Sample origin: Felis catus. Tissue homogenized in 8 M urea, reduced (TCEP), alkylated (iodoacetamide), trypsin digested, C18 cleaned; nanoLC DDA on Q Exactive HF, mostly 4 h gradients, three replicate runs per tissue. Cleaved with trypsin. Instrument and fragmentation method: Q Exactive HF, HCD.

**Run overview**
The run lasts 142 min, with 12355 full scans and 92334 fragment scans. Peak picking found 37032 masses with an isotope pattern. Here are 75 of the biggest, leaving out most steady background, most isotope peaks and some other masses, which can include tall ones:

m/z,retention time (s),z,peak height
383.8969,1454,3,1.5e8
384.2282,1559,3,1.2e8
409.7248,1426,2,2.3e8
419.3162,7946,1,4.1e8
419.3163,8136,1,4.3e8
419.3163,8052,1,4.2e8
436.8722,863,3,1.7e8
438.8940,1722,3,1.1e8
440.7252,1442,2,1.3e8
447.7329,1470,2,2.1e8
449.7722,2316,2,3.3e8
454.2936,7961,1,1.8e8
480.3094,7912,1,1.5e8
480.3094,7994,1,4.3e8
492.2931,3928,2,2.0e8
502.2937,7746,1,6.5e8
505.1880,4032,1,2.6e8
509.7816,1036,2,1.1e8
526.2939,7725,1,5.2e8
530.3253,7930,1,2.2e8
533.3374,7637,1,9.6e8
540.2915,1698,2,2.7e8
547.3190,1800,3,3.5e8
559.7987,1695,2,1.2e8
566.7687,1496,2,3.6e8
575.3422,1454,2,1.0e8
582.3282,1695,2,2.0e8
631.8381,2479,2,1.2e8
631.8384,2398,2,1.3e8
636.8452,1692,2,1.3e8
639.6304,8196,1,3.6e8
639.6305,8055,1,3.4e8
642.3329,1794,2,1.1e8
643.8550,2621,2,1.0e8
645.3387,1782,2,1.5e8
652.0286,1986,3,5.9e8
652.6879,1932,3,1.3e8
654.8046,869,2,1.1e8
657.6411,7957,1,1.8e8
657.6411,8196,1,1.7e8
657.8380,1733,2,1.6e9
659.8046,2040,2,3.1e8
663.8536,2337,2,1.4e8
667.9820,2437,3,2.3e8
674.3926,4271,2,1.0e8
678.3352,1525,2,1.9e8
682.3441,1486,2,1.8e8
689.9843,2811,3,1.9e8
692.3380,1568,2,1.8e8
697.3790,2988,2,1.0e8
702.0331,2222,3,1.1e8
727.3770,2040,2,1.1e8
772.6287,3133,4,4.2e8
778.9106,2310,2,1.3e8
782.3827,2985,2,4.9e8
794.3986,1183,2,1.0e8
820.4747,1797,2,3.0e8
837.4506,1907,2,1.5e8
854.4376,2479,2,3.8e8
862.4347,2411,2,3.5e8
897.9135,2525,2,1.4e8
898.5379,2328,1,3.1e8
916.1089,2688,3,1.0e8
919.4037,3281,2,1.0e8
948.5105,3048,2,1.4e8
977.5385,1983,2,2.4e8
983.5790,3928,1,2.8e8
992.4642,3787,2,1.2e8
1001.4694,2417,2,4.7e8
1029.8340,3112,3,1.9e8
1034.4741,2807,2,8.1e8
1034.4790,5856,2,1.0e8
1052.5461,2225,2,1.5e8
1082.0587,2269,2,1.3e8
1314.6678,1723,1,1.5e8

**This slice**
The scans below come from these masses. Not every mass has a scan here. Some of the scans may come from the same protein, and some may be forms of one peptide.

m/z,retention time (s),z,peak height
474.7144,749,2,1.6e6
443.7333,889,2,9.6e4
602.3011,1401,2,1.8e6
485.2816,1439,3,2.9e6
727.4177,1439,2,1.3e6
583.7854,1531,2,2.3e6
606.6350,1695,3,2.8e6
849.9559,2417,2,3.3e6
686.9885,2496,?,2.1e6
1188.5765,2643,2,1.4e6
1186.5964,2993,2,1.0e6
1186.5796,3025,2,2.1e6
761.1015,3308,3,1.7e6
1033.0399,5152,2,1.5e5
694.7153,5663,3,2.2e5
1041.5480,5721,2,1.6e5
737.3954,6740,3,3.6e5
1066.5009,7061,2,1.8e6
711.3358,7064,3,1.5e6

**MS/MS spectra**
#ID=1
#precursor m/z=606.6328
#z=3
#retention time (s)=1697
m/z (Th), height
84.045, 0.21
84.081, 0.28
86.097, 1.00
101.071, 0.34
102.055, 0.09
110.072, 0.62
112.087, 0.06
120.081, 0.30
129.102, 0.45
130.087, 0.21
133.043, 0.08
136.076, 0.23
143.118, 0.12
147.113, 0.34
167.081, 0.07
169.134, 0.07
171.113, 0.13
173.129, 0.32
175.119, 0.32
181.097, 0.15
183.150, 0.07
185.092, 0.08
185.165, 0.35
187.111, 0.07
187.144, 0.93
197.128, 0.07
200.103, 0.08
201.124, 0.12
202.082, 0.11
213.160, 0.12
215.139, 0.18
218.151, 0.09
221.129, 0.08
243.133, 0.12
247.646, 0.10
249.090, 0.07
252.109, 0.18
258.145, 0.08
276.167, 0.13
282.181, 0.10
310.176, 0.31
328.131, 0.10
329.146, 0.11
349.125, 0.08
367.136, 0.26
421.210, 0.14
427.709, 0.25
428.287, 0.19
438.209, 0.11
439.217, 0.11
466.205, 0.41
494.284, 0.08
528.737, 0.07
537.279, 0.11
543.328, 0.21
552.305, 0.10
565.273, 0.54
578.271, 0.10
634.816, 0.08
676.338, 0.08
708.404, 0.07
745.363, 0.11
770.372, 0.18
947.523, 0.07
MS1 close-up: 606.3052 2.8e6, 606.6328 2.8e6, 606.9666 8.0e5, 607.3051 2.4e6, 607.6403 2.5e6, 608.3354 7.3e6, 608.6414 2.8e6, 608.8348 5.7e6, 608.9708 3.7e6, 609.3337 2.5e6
What each peak is: y1 175.119 | y3 494.284 | y3^2 247.646 | y7^2 427.709 | y9^2 528.737 | y10^2 578.271 | y11^2 634.816 | b2 215.139 | b2-H2O 197.128 | a2 187.144 | immonium L/I 86.097 | immonium R-NH3 112.087 | immonium Y 136.076
Top hit: TLSTM(ox)IVSDTSGDYRR
Estimated confidence: very likely
Next best: none
Protein: Annexin (PPP3CB, A0ABI7ZKJ9)
Looks chimeric with: HNDVVPTM(ox)AQGVIEYK (3+), giving y1 147.113 | b2 252.109 | y2 310.176 | b3 367.136 | y3 439.217 | b4 466.205 | y4 552.305 | b5 565.273

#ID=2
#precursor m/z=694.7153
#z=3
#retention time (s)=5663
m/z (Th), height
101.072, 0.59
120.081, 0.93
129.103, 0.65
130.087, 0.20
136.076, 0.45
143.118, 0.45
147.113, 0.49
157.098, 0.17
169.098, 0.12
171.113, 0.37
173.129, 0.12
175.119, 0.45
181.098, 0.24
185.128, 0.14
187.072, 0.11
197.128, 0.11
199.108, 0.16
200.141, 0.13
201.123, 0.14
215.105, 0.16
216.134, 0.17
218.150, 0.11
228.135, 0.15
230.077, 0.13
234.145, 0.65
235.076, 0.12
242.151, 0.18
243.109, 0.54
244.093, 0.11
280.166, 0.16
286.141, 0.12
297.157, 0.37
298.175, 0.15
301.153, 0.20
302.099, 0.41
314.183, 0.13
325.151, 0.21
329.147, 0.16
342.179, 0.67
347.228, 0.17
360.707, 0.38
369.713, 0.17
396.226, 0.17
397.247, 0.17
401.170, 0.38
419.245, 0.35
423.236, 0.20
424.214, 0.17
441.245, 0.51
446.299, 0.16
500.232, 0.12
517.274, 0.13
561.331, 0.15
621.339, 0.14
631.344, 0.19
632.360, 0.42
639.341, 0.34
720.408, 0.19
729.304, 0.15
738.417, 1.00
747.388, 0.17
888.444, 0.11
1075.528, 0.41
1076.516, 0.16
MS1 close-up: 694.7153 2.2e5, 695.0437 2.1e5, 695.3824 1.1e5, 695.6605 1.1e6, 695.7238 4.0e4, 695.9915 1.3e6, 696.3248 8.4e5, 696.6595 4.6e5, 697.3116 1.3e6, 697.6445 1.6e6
What each peak is: y1 147.113 | y2 234.145 | y3 347.228 | y4 446.299 | y5 561.331 | y6 632.360 | y7 747.388 | y11 1075.528 | b2 243.109 | b3 342.179 | b4 441.245 | b6 639.341 | b7 738.417 | y1-H2O 129.103 | y1-NH3 130.087 | y2-H2O 216.134 | b3-NH3 325.151 | b4-H2O 423.236 | b4-NH3 424.214 | b6-H2O 621.339 | b7-H2O 720.408 | a1 101.072 | a3 314.183 | internal-VA-CO 143.118 | internal-VG 157.098 | internal-VA 171.113 | internal-TV-CO 173.129 | internal-PT-H2O 181.098 | internal-DA 187.072 | internal-VP 197.128 | internal-PT 199.108 | internal-TV 201.123 | internal-DV 215.105 | internal-AVG 228.135 | internal-GGD 230.077 | internal-VPT-H2O 280.166 | internal-VDA 286.141 | internal-VPT 298.175 | internal-DAD 302.099 | internal-VGGD 329.147 | internal-VVPT 397.247 | internal-DVDA 401.170
Top hit: QNVVPTVVAVGGDVDADVLSK
Estimated confidence: near certain
Next best: none
Protein: VWFA domain-containing protein (COL6A2, A0ABI8AFK9)

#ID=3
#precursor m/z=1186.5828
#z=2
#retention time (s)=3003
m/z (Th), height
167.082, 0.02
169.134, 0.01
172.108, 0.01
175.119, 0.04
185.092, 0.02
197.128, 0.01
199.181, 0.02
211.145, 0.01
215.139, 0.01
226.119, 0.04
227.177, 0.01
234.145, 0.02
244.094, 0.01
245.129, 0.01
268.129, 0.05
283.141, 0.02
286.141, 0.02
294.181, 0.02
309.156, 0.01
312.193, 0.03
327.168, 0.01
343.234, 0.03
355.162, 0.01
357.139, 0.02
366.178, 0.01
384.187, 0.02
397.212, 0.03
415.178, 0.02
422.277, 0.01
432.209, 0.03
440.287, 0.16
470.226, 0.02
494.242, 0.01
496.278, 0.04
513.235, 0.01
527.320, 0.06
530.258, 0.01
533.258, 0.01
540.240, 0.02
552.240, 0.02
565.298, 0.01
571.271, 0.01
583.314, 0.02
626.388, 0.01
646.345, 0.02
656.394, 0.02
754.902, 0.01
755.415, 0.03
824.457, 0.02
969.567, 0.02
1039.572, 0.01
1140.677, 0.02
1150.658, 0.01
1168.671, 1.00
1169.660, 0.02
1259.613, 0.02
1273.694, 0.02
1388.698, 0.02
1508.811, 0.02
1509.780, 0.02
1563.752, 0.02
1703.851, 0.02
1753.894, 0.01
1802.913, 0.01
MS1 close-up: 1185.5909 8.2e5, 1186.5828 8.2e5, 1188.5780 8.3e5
What each peak is: y3 343.234 | y4 440.287 | y5 527.320 | y6 626.388 | y10 1039.572 | y12 1273.694 | y13 1388.698 | y16 1703.851 | y17 1802.913 | b3 283.141 | b4 384.187 | y4-H2O 422.277 | b4-H2O 366.178 | b6-H2O 552.240
Top hit: GPQTGEVSDLDSFGNLEVSPPVK
Estimated confidence: near certain
Next best: none
Protein: Protein-arginine deiminase (PADI4, A0ABI8AE55)

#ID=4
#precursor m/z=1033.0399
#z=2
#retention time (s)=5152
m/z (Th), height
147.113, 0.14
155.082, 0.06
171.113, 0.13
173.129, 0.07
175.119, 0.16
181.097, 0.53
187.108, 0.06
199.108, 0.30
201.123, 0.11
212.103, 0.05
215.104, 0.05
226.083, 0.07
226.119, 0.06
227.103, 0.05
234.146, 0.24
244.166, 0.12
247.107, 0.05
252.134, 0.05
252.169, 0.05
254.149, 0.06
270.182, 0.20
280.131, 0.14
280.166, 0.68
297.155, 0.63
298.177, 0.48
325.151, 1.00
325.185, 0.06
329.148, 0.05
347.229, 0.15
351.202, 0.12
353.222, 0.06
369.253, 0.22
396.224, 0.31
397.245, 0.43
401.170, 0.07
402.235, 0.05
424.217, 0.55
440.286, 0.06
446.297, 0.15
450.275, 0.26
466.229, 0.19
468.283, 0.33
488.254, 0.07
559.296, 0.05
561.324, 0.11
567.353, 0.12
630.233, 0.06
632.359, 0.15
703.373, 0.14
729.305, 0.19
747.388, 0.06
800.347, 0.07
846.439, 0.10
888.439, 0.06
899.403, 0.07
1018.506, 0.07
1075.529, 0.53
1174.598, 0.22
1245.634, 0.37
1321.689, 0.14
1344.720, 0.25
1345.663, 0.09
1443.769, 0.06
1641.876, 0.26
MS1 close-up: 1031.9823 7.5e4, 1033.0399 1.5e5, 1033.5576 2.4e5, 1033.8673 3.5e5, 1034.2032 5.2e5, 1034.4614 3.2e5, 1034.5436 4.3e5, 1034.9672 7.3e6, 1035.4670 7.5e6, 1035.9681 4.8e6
Compared with scan 2, the neutral mass is about 17.06 Da lighter. Shared peaks include that scan's y1, y2, y3, y4, y5, y6, y7 and y11.
What each peak is: y1 147.113 | y2 234.146 | y3 347.229 | y4 446.297 | y5 561.324 | y6 632.359 | y7 747.388 | y10 1018.506 | y11 1075.529 | y12 1174.598 | y13 1245.634 | y15 1443.769 | y17 1641.876 | b2 226.083 | b3 325.151 | b4 424.217 | b7-H2O 703.373 | a3 297.155 | a4 396.224 | internal-VA 171.113 | internal-TV-CO 173.129 | internal-PT-H2O 181.097 | internal-DV-CO 187.108 | internal-PT 199.108 | internal-TV 201.123 | internal-DV 215.104 | internal-VVA 270.182 | internal-VPT-H2O 280.166 | internal-VPT 298.177 | internal-VGGD 329.148 | internal-VVPT 397.245 | internal-DVDA 401.170 | internal-PTVVA 468.283 | internal-PTVVAV 567.353
Top hit: (pyro)-QNVVPTVVAVGGDVDADVLSK
Estimated confidence: near certain
Next best: none
Protein: VWFA domain-containing protein (COL6A2, A0ABI8AFK9)

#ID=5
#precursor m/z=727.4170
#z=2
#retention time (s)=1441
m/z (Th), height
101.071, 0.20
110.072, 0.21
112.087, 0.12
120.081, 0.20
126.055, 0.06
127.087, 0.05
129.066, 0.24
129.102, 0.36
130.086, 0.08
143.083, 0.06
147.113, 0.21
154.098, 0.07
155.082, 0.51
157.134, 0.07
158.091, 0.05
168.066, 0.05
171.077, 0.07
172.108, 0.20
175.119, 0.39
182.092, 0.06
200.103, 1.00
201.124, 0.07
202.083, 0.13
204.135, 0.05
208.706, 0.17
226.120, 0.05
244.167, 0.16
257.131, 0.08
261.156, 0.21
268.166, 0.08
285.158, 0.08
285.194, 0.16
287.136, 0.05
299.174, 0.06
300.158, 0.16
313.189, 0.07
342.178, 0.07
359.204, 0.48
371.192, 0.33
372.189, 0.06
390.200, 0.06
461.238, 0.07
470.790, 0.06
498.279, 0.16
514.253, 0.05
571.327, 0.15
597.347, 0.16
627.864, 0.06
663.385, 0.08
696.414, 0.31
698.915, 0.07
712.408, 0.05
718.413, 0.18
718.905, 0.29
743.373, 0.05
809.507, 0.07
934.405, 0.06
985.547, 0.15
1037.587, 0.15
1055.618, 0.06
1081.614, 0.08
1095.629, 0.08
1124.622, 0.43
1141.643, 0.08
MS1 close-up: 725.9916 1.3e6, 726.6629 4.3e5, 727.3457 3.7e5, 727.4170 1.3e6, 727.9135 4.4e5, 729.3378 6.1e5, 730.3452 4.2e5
What each peak is: y1 175.119 | y3 359.204 | y8^2 470.790 | y10 1141.643 | y10^2 571.327 | y11^2 627.864 | y12^2 663.385 | y13^2 698.915 | b2 129.066 | b3 200.103 | b4 313.189 | b11 1095.629 | y1-NH3 158.091 | y3-NH3 342.178 | y4-NH3 498.279 | y5-NH3 597.347 | y6-NH3 696.414 | y7-NH3 809.507 | y9-NH3 1037.587 | y10-NH3 1124.622 | b3-H2O 182.092 | a2 101.071 | a3 172.108 | a4 285.194 | precursor-H2O^2 718.413 | precursor-NH3^2 718.905 | internal-AA 143.083 | internal-IS 201.124 | internal-SN 202.083 | immonium R-NH3 112.087
Top hit: GAAISNNIVVRPSR
Estimated confidence: near certain
Next best: none
Protein: Neuronal cell adhesion molecule (NRCAM, A0ABI7X4R3)

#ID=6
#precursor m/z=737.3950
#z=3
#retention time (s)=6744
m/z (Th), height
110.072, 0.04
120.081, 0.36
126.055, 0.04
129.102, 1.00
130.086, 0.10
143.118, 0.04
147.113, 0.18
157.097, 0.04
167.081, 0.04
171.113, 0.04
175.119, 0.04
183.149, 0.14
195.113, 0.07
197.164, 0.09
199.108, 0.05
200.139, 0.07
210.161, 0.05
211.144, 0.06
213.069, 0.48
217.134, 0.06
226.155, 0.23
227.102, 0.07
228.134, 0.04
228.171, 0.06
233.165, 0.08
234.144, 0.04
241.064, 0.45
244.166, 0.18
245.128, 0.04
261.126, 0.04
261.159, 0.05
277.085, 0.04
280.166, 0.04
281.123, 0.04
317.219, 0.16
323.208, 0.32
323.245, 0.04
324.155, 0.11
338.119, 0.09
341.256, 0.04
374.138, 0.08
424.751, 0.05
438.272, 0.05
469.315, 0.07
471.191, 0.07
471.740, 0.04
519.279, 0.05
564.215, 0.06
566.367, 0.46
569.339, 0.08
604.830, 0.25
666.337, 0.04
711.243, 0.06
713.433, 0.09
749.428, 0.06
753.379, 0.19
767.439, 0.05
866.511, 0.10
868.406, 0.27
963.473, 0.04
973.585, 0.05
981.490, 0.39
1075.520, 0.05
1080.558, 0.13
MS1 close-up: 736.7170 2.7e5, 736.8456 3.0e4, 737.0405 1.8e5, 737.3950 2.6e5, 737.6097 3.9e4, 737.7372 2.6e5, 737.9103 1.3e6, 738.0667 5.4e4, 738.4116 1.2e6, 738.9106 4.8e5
What each peak is: y1 147.113 | y2 244.166 | y4 469.315 | y5 566.367 | y6 713.433 | y8 973.585 | y1-H2O 129.102 | y1-NH3 130.086 | y2-H2O 226.155 | immonium F 120.081
Top hit: C(cam)PPPEMLGGPSIFIFPPKPK at M+1
Estimated confidence: very likely
Next best: none
Protein: IgG constant region (A0A291NHF4)

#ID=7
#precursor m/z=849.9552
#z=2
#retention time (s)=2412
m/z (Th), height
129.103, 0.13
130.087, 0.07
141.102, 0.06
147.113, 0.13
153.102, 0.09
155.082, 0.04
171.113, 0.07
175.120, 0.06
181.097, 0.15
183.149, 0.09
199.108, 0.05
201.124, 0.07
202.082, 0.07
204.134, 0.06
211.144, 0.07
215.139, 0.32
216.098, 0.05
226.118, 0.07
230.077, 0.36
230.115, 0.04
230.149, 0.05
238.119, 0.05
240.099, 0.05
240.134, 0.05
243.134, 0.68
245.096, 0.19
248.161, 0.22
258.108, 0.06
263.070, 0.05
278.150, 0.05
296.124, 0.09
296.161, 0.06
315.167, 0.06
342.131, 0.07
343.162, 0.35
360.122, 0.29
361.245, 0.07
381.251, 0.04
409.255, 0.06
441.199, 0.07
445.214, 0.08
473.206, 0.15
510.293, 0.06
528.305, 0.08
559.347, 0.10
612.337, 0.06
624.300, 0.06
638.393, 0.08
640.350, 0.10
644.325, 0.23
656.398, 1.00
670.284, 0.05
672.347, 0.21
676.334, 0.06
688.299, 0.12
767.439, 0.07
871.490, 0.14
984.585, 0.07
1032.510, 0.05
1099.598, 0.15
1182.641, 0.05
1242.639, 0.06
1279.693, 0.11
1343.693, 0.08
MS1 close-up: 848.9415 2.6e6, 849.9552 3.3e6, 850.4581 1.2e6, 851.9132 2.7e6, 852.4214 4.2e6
What each peak is: y1 147.113 | y2 248.161 | y3 361.245 | b2 201.124 | y1-H2O 129.103 | y1-NH3 130.087 | y2-H2O 230.149
Top hit: LSLPQNEIVADGTLTK
Estimated confidence: likely
Next best: none
Protein: EMAP like 4 (EML4, A0ABI7Z535), if the peptide is right

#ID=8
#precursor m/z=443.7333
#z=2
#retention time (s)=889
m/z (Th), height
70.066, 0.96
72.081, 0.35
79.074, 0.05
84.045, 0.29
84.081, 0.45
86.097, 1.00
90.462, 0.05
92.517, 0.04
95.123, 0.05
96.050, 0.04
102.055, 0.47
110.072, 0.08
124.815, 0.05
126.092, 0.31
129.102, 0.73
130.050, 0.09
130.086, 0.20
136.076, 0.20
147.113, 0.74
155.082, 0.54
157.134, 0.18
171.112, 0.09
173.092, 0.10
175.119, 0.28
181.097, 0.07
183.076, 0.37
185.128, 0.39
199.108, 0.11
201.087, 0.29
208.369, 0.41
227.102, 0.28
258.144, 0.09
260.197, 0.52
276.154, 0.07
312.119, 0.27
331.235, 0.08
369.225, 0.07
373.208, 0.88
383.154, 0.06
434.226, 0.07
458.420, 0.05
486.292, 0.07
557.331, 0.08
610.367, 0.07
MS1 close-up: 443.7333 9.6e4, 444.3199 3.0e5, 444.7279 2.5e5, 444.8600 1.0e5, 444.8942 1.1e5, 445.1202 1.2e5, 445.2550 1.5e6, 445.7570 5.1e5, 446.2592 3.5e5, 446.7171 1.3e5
What each peak is: y1 147.113 | y2 276.154 | y3 373.208 | y4 486.292 | y5 557.331 | b2 201.087 | y1-H2O 129.102 | y1-NH3 130.086 | y2-H2O 258.144 | b2-H2O 183.076 | b3-H2O 312.119 | b4-H2O 383.154 | a1 102.055 | a2 173.092 | internal-AL-CO 157.134 | internal-AL 185.128 | internal-PE-CO 199.108 | internal-PE 227.102 | immonium P 70.066 | immonium E-H2O 84.045 | immonium K-NH3 84.081 | immonium L/I 86.097
Top hit: EAEALPEK
Estimated confidence: near certain
Next best: none
Protein: Caveolae associated protein 1 (CAVIN1, A0ABI7WNE3)

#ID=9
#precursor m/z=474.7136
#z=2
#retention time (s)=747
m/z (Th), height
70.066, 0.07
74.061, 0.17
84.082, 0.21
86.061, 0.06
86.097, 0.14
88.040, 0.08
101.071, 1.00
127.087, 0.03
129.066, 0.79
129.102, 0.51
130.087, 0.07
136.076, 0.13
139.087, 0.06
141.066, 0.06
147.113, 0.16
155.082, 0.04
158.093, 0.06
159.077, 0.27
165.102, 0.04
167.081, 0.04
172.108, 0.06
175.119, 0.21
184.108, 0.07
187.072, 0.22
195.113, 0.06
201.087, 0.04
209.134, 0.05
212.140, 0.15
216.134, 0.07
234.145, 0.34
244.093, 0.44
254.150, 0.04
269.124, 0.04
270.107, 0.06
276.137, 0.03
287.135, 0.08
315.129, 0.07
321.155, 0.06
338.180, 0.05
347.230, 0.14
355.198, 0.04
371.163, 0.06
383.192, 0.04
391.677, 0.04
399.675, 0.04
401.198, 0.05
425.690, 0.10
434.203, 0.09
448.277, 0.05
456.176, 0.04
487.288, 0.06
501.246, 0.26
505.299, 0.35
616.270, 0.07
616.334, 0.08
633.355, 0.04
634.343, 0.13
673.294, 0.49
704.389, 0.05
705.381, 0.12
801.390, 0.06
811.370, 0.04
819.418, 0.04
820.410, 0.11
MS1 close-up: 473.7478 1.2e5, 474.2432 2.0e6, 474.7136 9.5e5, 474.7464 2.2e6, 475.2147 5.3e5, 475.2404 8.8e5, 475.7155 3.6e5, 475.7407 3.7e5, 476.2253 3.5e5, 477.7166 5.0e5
What each peak is: y1 175.119 | y2 338.180 | y3 501.246 | y4 616.270 | y5 673.294 | y6 801.390 | y6^2 401.198 | b2 276.137 | y1-NH3 158.093 | y2-NH3 321.155 | b2-CH4SO 212.140 | immonium K-NH3 84.082 | immonium D 88.040 | immonium Y 136.076
Top hit: M(ox)KGDYYR
Estimated confidence: near certain
Next best: none
Protein: 14-3-3 domain-containing protein (YWHAZ, A0ABI7YZZ8)
Looks chimeric with: GADAQGTLSK (2+), giving b2 129.066 | y1 147.113 | y2 234.145 | b3 244.093 | b4 315.129 | y3 347.230 | y4 448.277 | y5 505.299 | y6 633.355 | y7 704.389 | y8 819.418

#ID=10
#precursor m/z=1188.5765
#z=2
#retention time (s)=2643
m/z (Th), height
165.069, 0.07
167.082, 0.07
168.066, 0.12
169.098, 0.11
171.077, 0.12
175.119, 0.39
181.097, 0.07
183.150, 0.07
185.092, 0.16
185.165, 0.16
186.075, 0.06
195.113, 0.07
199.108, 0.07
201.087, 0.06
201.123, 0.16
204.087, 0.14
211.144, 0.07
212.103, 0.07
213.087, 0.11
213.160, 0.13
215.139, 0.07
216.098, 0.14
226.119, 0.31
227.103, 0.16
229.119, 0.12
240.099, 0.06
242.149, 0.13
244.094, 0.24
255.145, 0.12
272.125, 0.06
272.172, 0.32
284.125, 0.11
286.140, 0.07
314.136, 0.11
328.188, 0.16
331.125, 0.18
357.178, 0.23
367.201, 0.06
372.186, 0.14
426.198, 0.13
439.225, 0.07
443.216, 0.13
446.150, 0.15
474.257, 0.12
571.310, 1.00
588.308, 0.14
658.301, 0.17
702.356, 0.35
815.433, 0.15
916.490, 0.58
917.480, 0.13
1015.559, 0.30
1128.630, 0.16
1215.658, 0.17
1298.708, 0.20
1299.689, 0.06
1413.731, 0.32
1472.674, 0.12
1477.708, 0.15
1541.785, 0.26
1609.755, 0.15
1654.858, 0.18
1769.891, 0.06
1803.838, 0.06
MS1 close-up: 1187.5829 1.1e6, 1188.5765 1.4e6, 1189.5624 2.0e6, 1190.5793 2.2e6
What each peak is: y1 175.119 | y2 272.172 | y5 588.308 | y6 702.356 | y7 815.433 | y8 916.490 | y9 1015.559 | y10 1128.630 | y11 1215.658 | y13 1477.708 | b2 213.160 | b3 328.188 | b6 658.301 | y2-NH3 255.145 | y12-CH4SO 1298.708 | y13-CH4SO 1413.731 | y14-CH4SO 1541.785 | a2 185.165 | internal-DSQ 331.125 | internal-QDL 357.178 | internal-DSQD 446.150
Top hit: VLDSQDLQDM(ox)SLVTLNTNTPR
Estimated confidence: near certain
Next best: none
Protein: Protein-arginine deiminase (PADI4, A0ABI8AE55)

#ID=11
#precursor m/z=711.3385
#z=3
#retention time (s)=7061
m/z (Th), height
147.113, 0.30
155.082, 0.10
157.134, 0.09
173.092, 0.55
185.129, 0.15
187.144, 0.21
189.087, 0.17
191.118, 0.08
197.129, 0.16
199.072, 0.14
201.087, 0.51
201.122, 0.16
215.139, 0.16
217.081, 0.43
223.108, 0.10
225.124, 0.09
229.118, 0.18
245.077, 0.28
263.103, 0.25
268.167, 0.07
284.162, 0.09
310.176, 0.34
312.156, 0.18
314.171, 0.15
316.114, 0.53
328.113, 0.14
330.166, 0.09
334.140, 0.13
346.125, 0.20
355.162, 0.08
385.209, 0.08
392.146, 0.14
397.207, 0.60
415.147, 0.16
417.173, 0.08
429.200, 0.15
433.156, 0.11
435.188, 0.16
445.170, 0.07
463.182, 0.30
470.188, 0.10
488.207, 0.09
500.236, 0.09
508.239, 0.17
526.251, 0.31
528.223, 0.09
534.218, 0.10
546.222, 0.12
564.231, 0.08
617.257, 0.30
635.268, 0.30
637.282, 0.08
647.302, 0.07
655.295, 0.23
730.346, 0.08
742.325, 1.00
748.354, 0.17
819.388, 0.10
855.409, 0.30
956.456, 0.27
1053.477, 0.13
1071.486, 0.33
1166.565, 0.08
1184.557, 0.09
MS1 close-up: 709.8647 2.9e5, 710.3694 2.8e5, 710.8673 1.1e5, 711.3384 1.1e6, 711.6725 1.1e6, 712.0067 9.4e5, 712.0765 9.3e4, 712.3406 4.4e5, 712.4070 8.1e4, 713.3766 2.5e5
What each peak is: y1 147.113 | y2 310.176 | y3 397.207 | y4 526.251 | y5 655.295 | y6 742.325 | y7 855.409 | y8 956.456 | y9 1071.486 | b2 173.092 | b4 435.188 | b5 564.231 | b6 635.268 | b7 748.354 | b8 819.388 | y4-H2O 508.239 | y5-H2O 637.282 | y9-H2O 1053.477 | y10-H2O 1166.565 | b2-H2O 155.082 | b4-H2O 417.173 | b5-H2O 546.222 | b6-H2O 617.257 | b7-H2O 730.346 | internal-AI-CO 157.134 | internal-AI 185.129 | internal-TL-CO 187.144 | internal-DT-CO 189.087 | internal-TL-H2O 197.129 | internal-DT-H2O 199.072 | internal-EA 201.087 | internal-LS 201.122 | internal-TL 215.139 | internal-DT 217.081 | internal-LD 229.118 | internal-DE 245.077 | internal-FD 263.103 | internal-LDT-H2O 312.156 | internal-EAI 314.171 | internal-DEA 316.114 | internal-SEE-H2O 328.113 | internal-LDT 330.166 | internal-AFD 334.140 | internal-SEE 346.125 | internal-EAIA 385.209 | internal-FDE 392.146 | internal-DEAI 429.200 | internal-SEES 433.156 | internal-AFDE 463.182
Top hit: TAFDEAIAELDTLSEESYK
Estimated confidence: near certain
Next best: none
Protein: 14-3-3 domain-containing protein (YWHAZ, A0ABI7YZZ8)

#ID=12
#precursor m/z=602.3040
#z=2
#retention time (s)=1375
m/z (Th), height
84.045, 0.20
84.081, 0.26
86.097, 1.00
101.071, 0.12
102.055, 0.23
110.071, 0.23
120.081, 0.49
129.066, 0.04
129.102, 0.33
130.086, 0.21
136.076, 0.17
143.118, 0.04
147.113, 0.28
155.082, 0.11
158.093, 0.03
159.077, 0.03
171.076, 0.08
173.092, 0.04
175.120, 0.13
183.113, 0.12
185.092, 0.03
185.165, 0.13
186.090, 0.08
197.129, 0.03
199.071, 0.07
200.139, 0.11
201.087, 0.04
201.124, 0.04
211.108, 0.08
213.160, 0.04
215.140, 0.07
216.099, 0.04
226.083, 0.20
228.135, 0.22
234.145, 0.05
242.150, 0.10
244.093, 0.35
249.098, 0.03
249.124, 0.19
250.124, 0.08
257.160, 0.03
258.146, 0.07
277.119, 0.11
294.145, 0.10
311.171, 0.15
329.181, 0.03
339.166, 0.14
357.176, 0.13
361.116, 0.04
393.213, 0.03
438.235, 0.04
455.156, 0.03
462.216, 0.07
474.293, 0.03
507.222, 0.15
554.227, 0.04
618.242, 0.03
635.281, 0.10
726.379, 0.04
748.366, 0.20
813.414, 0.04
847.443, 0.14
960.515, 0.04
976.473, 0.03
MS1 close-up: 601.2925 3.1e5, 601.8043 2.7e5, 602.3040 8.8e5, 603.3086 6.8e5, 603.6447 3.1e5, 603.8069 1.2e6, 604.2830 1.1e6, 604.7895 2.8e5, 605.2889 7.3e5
What each peak is: y1 147.113 | y4 507.222 | y5 635.281 | y6 748.366 | y8 960.515 | b2 244.093 | b3 357.176 | y1-H2O 129.102 | y1-NH3 130.086 | y2-H2O 200.139 | y2-NH3 201.124 | b2-H2O 226.083 | b3-H2O 339.166 | b4-H2O 438.235 | a1 102.055 | a2 216.099 | a3 329.181 | internal-EA-CO 173.092 | internal-IV-CO 185.165 | internal-EA 201.087 | internal-IV 213.160 | internal-NI 228.135 | internal-IQ 242.150 | internal-C(cam)EA 361.116 | immonium E-H2O 84.045 | immonium K-NH3 84.081 | immonium L/I 86.097 | immonium Q 101.071
Top hit: ENIVIQC(cam)EAK
Estimated confidence: near certain
Next best: none
Protein: Neuronal cell adhesion molecule (NRCAM, A0ABI7X4R3)

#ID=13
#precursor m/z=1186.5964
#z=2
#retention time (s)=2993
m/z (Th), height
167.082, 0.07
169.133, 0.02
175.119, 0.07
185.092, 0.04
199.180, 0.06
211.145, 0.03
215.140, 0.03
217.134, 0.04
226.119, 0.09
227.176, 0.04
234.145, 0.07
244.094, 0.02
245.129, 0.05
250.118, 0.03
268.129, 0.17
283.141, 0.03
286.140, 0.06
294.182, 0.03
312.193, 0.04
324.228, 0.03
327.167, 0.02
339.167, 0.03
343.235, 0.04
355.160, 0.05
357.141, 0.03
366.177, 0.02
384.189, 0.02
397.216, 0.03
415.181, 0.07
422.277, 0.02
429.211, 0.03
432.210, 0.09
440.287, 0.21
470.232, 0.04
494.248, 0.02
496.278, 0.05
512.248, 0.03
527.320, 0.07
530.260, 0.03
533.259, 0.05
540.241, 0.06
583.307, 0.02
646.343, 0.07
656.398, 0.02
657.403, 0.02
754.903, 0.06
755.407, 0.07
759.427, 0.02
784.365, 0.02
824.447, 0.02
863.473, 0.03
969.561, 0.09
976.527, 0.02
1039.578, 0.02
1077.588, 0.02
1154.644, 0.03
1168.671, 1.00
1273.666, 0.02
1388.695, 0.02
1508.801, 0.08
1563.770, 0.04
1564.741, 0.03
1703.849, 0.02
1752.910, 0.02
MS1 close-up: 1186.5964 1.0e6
Same precursor as scan 3 and at about the same time. The peaks in common include scan 3's b3, b4, y3, y4, y5, y10, y13 and y16.
What each peak is: y3 343.235 | y4 440.287 | y5 527.320 | y10 1039.578 | y13 1388.695 | y16 1703.849 | b3 283.141 | b4 384.189 | y4-H2O 422.277 | b4-H2O 366.177
Top hit: GPQTGEVSDLDSFGNLEVSPPVK
Estimated confidence: very likely
Next best: none
Protein: Protein-arginine deiminase (PADI4, A0ABI8AE55)

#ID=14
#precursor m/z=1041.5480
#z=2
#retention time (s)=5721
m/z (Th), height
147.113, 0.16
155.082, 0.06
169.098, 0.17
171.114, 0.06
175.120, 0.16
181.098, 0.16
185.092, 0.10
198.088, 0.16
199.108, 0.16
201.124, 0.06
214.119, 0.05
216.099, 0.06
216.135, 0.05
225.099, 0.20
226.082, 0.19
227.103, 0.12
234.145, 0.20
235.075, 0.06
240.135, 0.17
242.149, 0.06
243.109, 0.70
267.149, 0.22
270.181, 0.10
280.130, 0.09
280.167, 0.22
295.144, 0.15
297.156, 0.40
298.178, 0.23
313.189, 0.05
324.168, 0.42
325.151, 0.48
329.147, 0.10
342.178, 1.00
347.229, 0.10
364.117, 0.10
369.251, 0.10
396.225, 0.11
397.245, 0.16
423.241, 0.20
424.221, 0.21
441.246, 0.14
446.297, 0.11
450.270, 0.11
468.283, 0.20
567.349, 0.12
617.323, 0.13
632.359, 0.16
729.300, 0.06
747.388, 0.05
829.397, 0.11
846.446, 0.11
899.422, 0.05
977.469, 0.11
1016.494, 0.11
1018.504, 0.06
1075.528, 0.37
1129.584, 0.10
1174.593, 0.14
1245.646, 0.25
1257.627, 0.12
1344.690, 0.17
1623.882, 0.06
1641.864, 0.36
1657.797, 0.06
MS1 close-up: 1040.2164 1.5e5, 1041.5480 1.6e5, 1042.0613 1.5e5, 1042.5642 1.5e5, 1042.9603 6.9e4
Same neutral mass as scan 2, in a different charge state. Shared peaks include that scan's b4, y1, y2, y3, y4, y6, y7 and y11.
What each peak is: y1 147.113 | y2 234.145 | y3 347.229 | y4 446.297 | y6 632.359 | y7 747.388 | y10 1018.504 | y11 1075.528 | y12 1174.593 | y13 1245.646 | y14 1344.690 | y17 1641.864 | b2 243.109 | b3 342.178 | b4 441.246 | y2-H2O 216.135 | b2-H2O 225.099 | b2-NH3 226.082 | b3-H2O 324.168 | b3-NH3 325.151 | b4-H2O 423.241 | b4-NH3 424.221 | internal-VA 171.114 | internal-PT-H2O 181.098 | internal-PT 199.108 | internal-TV 201.124 | internal-NV 214.119 | internal-VVA 270.181 | internal-VPT-H2O 280.167 | internal-VPT 298.178 | internal-NVV 313.189 | internal-VGGD 329.147 | internal-VVAV 369.251 | internal-VVPT 397.245 | internal-PTVVA 468.283 | internal-PTVVAV 567.349
Top hit: QNVVPTVVAVGGDVDADVLSK
Estimated confidence: near certain
Next best: none
Protein: VWFA domain-containing protein (COL6A2, A0ABI8AFK9)

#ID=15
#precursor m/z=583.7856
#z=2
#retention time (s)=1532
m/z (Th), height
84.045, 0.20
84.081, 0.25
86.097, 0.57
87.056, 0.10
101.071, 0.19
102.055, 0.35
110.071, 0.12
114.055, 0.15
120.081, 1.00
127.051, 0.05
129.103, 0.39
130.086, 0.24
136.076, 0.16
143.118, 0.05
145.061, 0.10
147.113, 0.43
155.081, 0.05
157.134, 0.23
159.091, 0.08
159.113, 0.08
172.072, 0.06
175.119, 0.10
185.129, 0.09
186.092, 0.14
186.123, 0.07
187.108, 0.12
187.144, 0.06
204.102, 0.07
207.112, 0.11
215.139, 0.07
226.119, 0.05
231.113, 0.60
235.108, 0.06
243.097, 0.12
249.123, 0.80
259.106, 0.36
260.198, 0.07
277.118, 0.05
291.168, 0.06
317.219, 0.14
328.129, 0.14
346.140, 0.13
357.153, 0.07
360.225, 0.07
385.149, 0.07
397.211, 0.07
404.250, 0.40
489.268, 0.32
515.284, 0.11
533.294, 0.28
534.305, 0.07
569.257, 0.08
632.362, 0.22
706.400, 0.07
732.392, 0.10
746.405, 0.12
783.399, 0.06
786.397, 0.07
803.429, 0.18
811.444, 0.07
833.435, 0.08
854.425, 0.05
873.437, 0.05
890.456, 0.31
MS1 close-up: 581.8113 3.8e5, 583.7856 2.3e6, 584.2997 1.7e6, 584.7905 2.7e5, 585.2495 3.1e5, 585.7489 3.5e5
What each peak is: y1 147.113 | y2 260.198 | y3 317.219 | y4 404.250 | y5 533.294 | y6 632.362 | y7 746.405 | y8 803.429 | y9 890.456 | b2 277.118 | y1-H2O 129.103 | y1-NH3 130.086 | y5-H2O 515.284 | y8-NH3 786.397 | y9-NH3 873.437 | b2-H2O 259.106 | b3-H2O 346.140 | a1 102.055 | a2 249.123 | internal-SG-H2O 127.051 | internal-SG 145.061 | internal-GN 172.072 | internal-FS-CO 207.112 | internal-FS 235.108 | immonium E-H2O 84.045 | immonium K-NH3 84.081 | immonium L/I 86.097 | immonium N 87.056 | immonium F 120.081
Top hit: EFSGNVESGLK
Estimated confidence: near certain
Next best: none
Protein: Annexin (PPP3CB, A0ABI7ZKJ9)

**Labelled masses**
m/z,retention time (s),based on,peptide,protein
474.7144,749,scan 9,M(ox)KGDYYR,YWHAZ
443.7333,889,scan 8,EAEALPEK,CAVIN1
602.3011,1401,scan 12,ENIVIQC(cam)EAK,NRCAM
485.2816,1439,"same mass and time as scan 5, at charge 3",GAAISNNIVVRPSR,NRCAM
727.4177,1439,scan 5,GAAISNNIVVRPSR,NRCAM
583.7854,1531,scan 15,EFSGNVESGLK,PPP3CB
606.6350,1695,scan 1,TLSTM(ox)IVSDTSGDYRR,PPP3CB
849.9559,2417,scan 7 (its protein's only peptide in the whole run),LSLPQNEIVADGTLTK (uncertain),"EML4, if the peptide is right (rests on one peptide)"
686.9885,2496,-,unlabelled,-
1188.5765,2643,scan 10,VLDSQDLQDM(ox)SLVTLNTNTPR,PADI4
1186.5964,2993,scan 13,GPQTGEVSDLDSFGNLEVSPPVK,PADI4
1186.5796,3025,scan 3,GPQTGEVSDLDSFGNLEVSPPVK,PADI4
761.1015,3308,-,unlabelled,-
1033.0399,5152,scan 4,(pyro)-QNVVPTVVAVGGDVDADVLSK,COL6A2
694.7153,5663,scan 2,QNVVPTVVAVGGDVDADVLSK,COL6A2
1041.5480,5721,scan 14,QNVVPTVVAVGGDVDADVLSK,COL6A2
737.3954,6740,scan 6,C(cam)PPPEMLGGPSIFIFPPKPK at M+1,IgG constant region (A0A291NHF4)
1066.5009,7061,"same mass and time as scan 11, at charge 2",TAFDEAIAELDTLSEESYK,YWHAZ
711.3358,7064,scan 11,TAFDEAIAELDTLSEESYK,YWHAZ

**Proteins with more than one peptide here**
- Scans 1 and 15: 2 peptides of Annexin (PPP3CB, A0ABI7ZKJ9). These scans cover residues 431-441 and 498-513 of its 521 residues.
- Scans 3, 10 and 13: 2 peptides of Protein-arginine deiminase (PADI4, A0ABI8AE55). These scans cover residues 171-191 and 395-417 of its 696 residues.
- Scans 5 and 12: 2 peptides of Neuronal cell adhesion molecule (NRCAM, A0ABI7X4R3). These scans cover residues 62-71 and 130-143 of its 1216 residues.
- Scans 9 and 11: 2 peptides of 14-3-3 domain-containing protein (YWHAZ, A0ABI7YZZ8). These scans cover residues 121-127 and 203-221 of its 247 residues.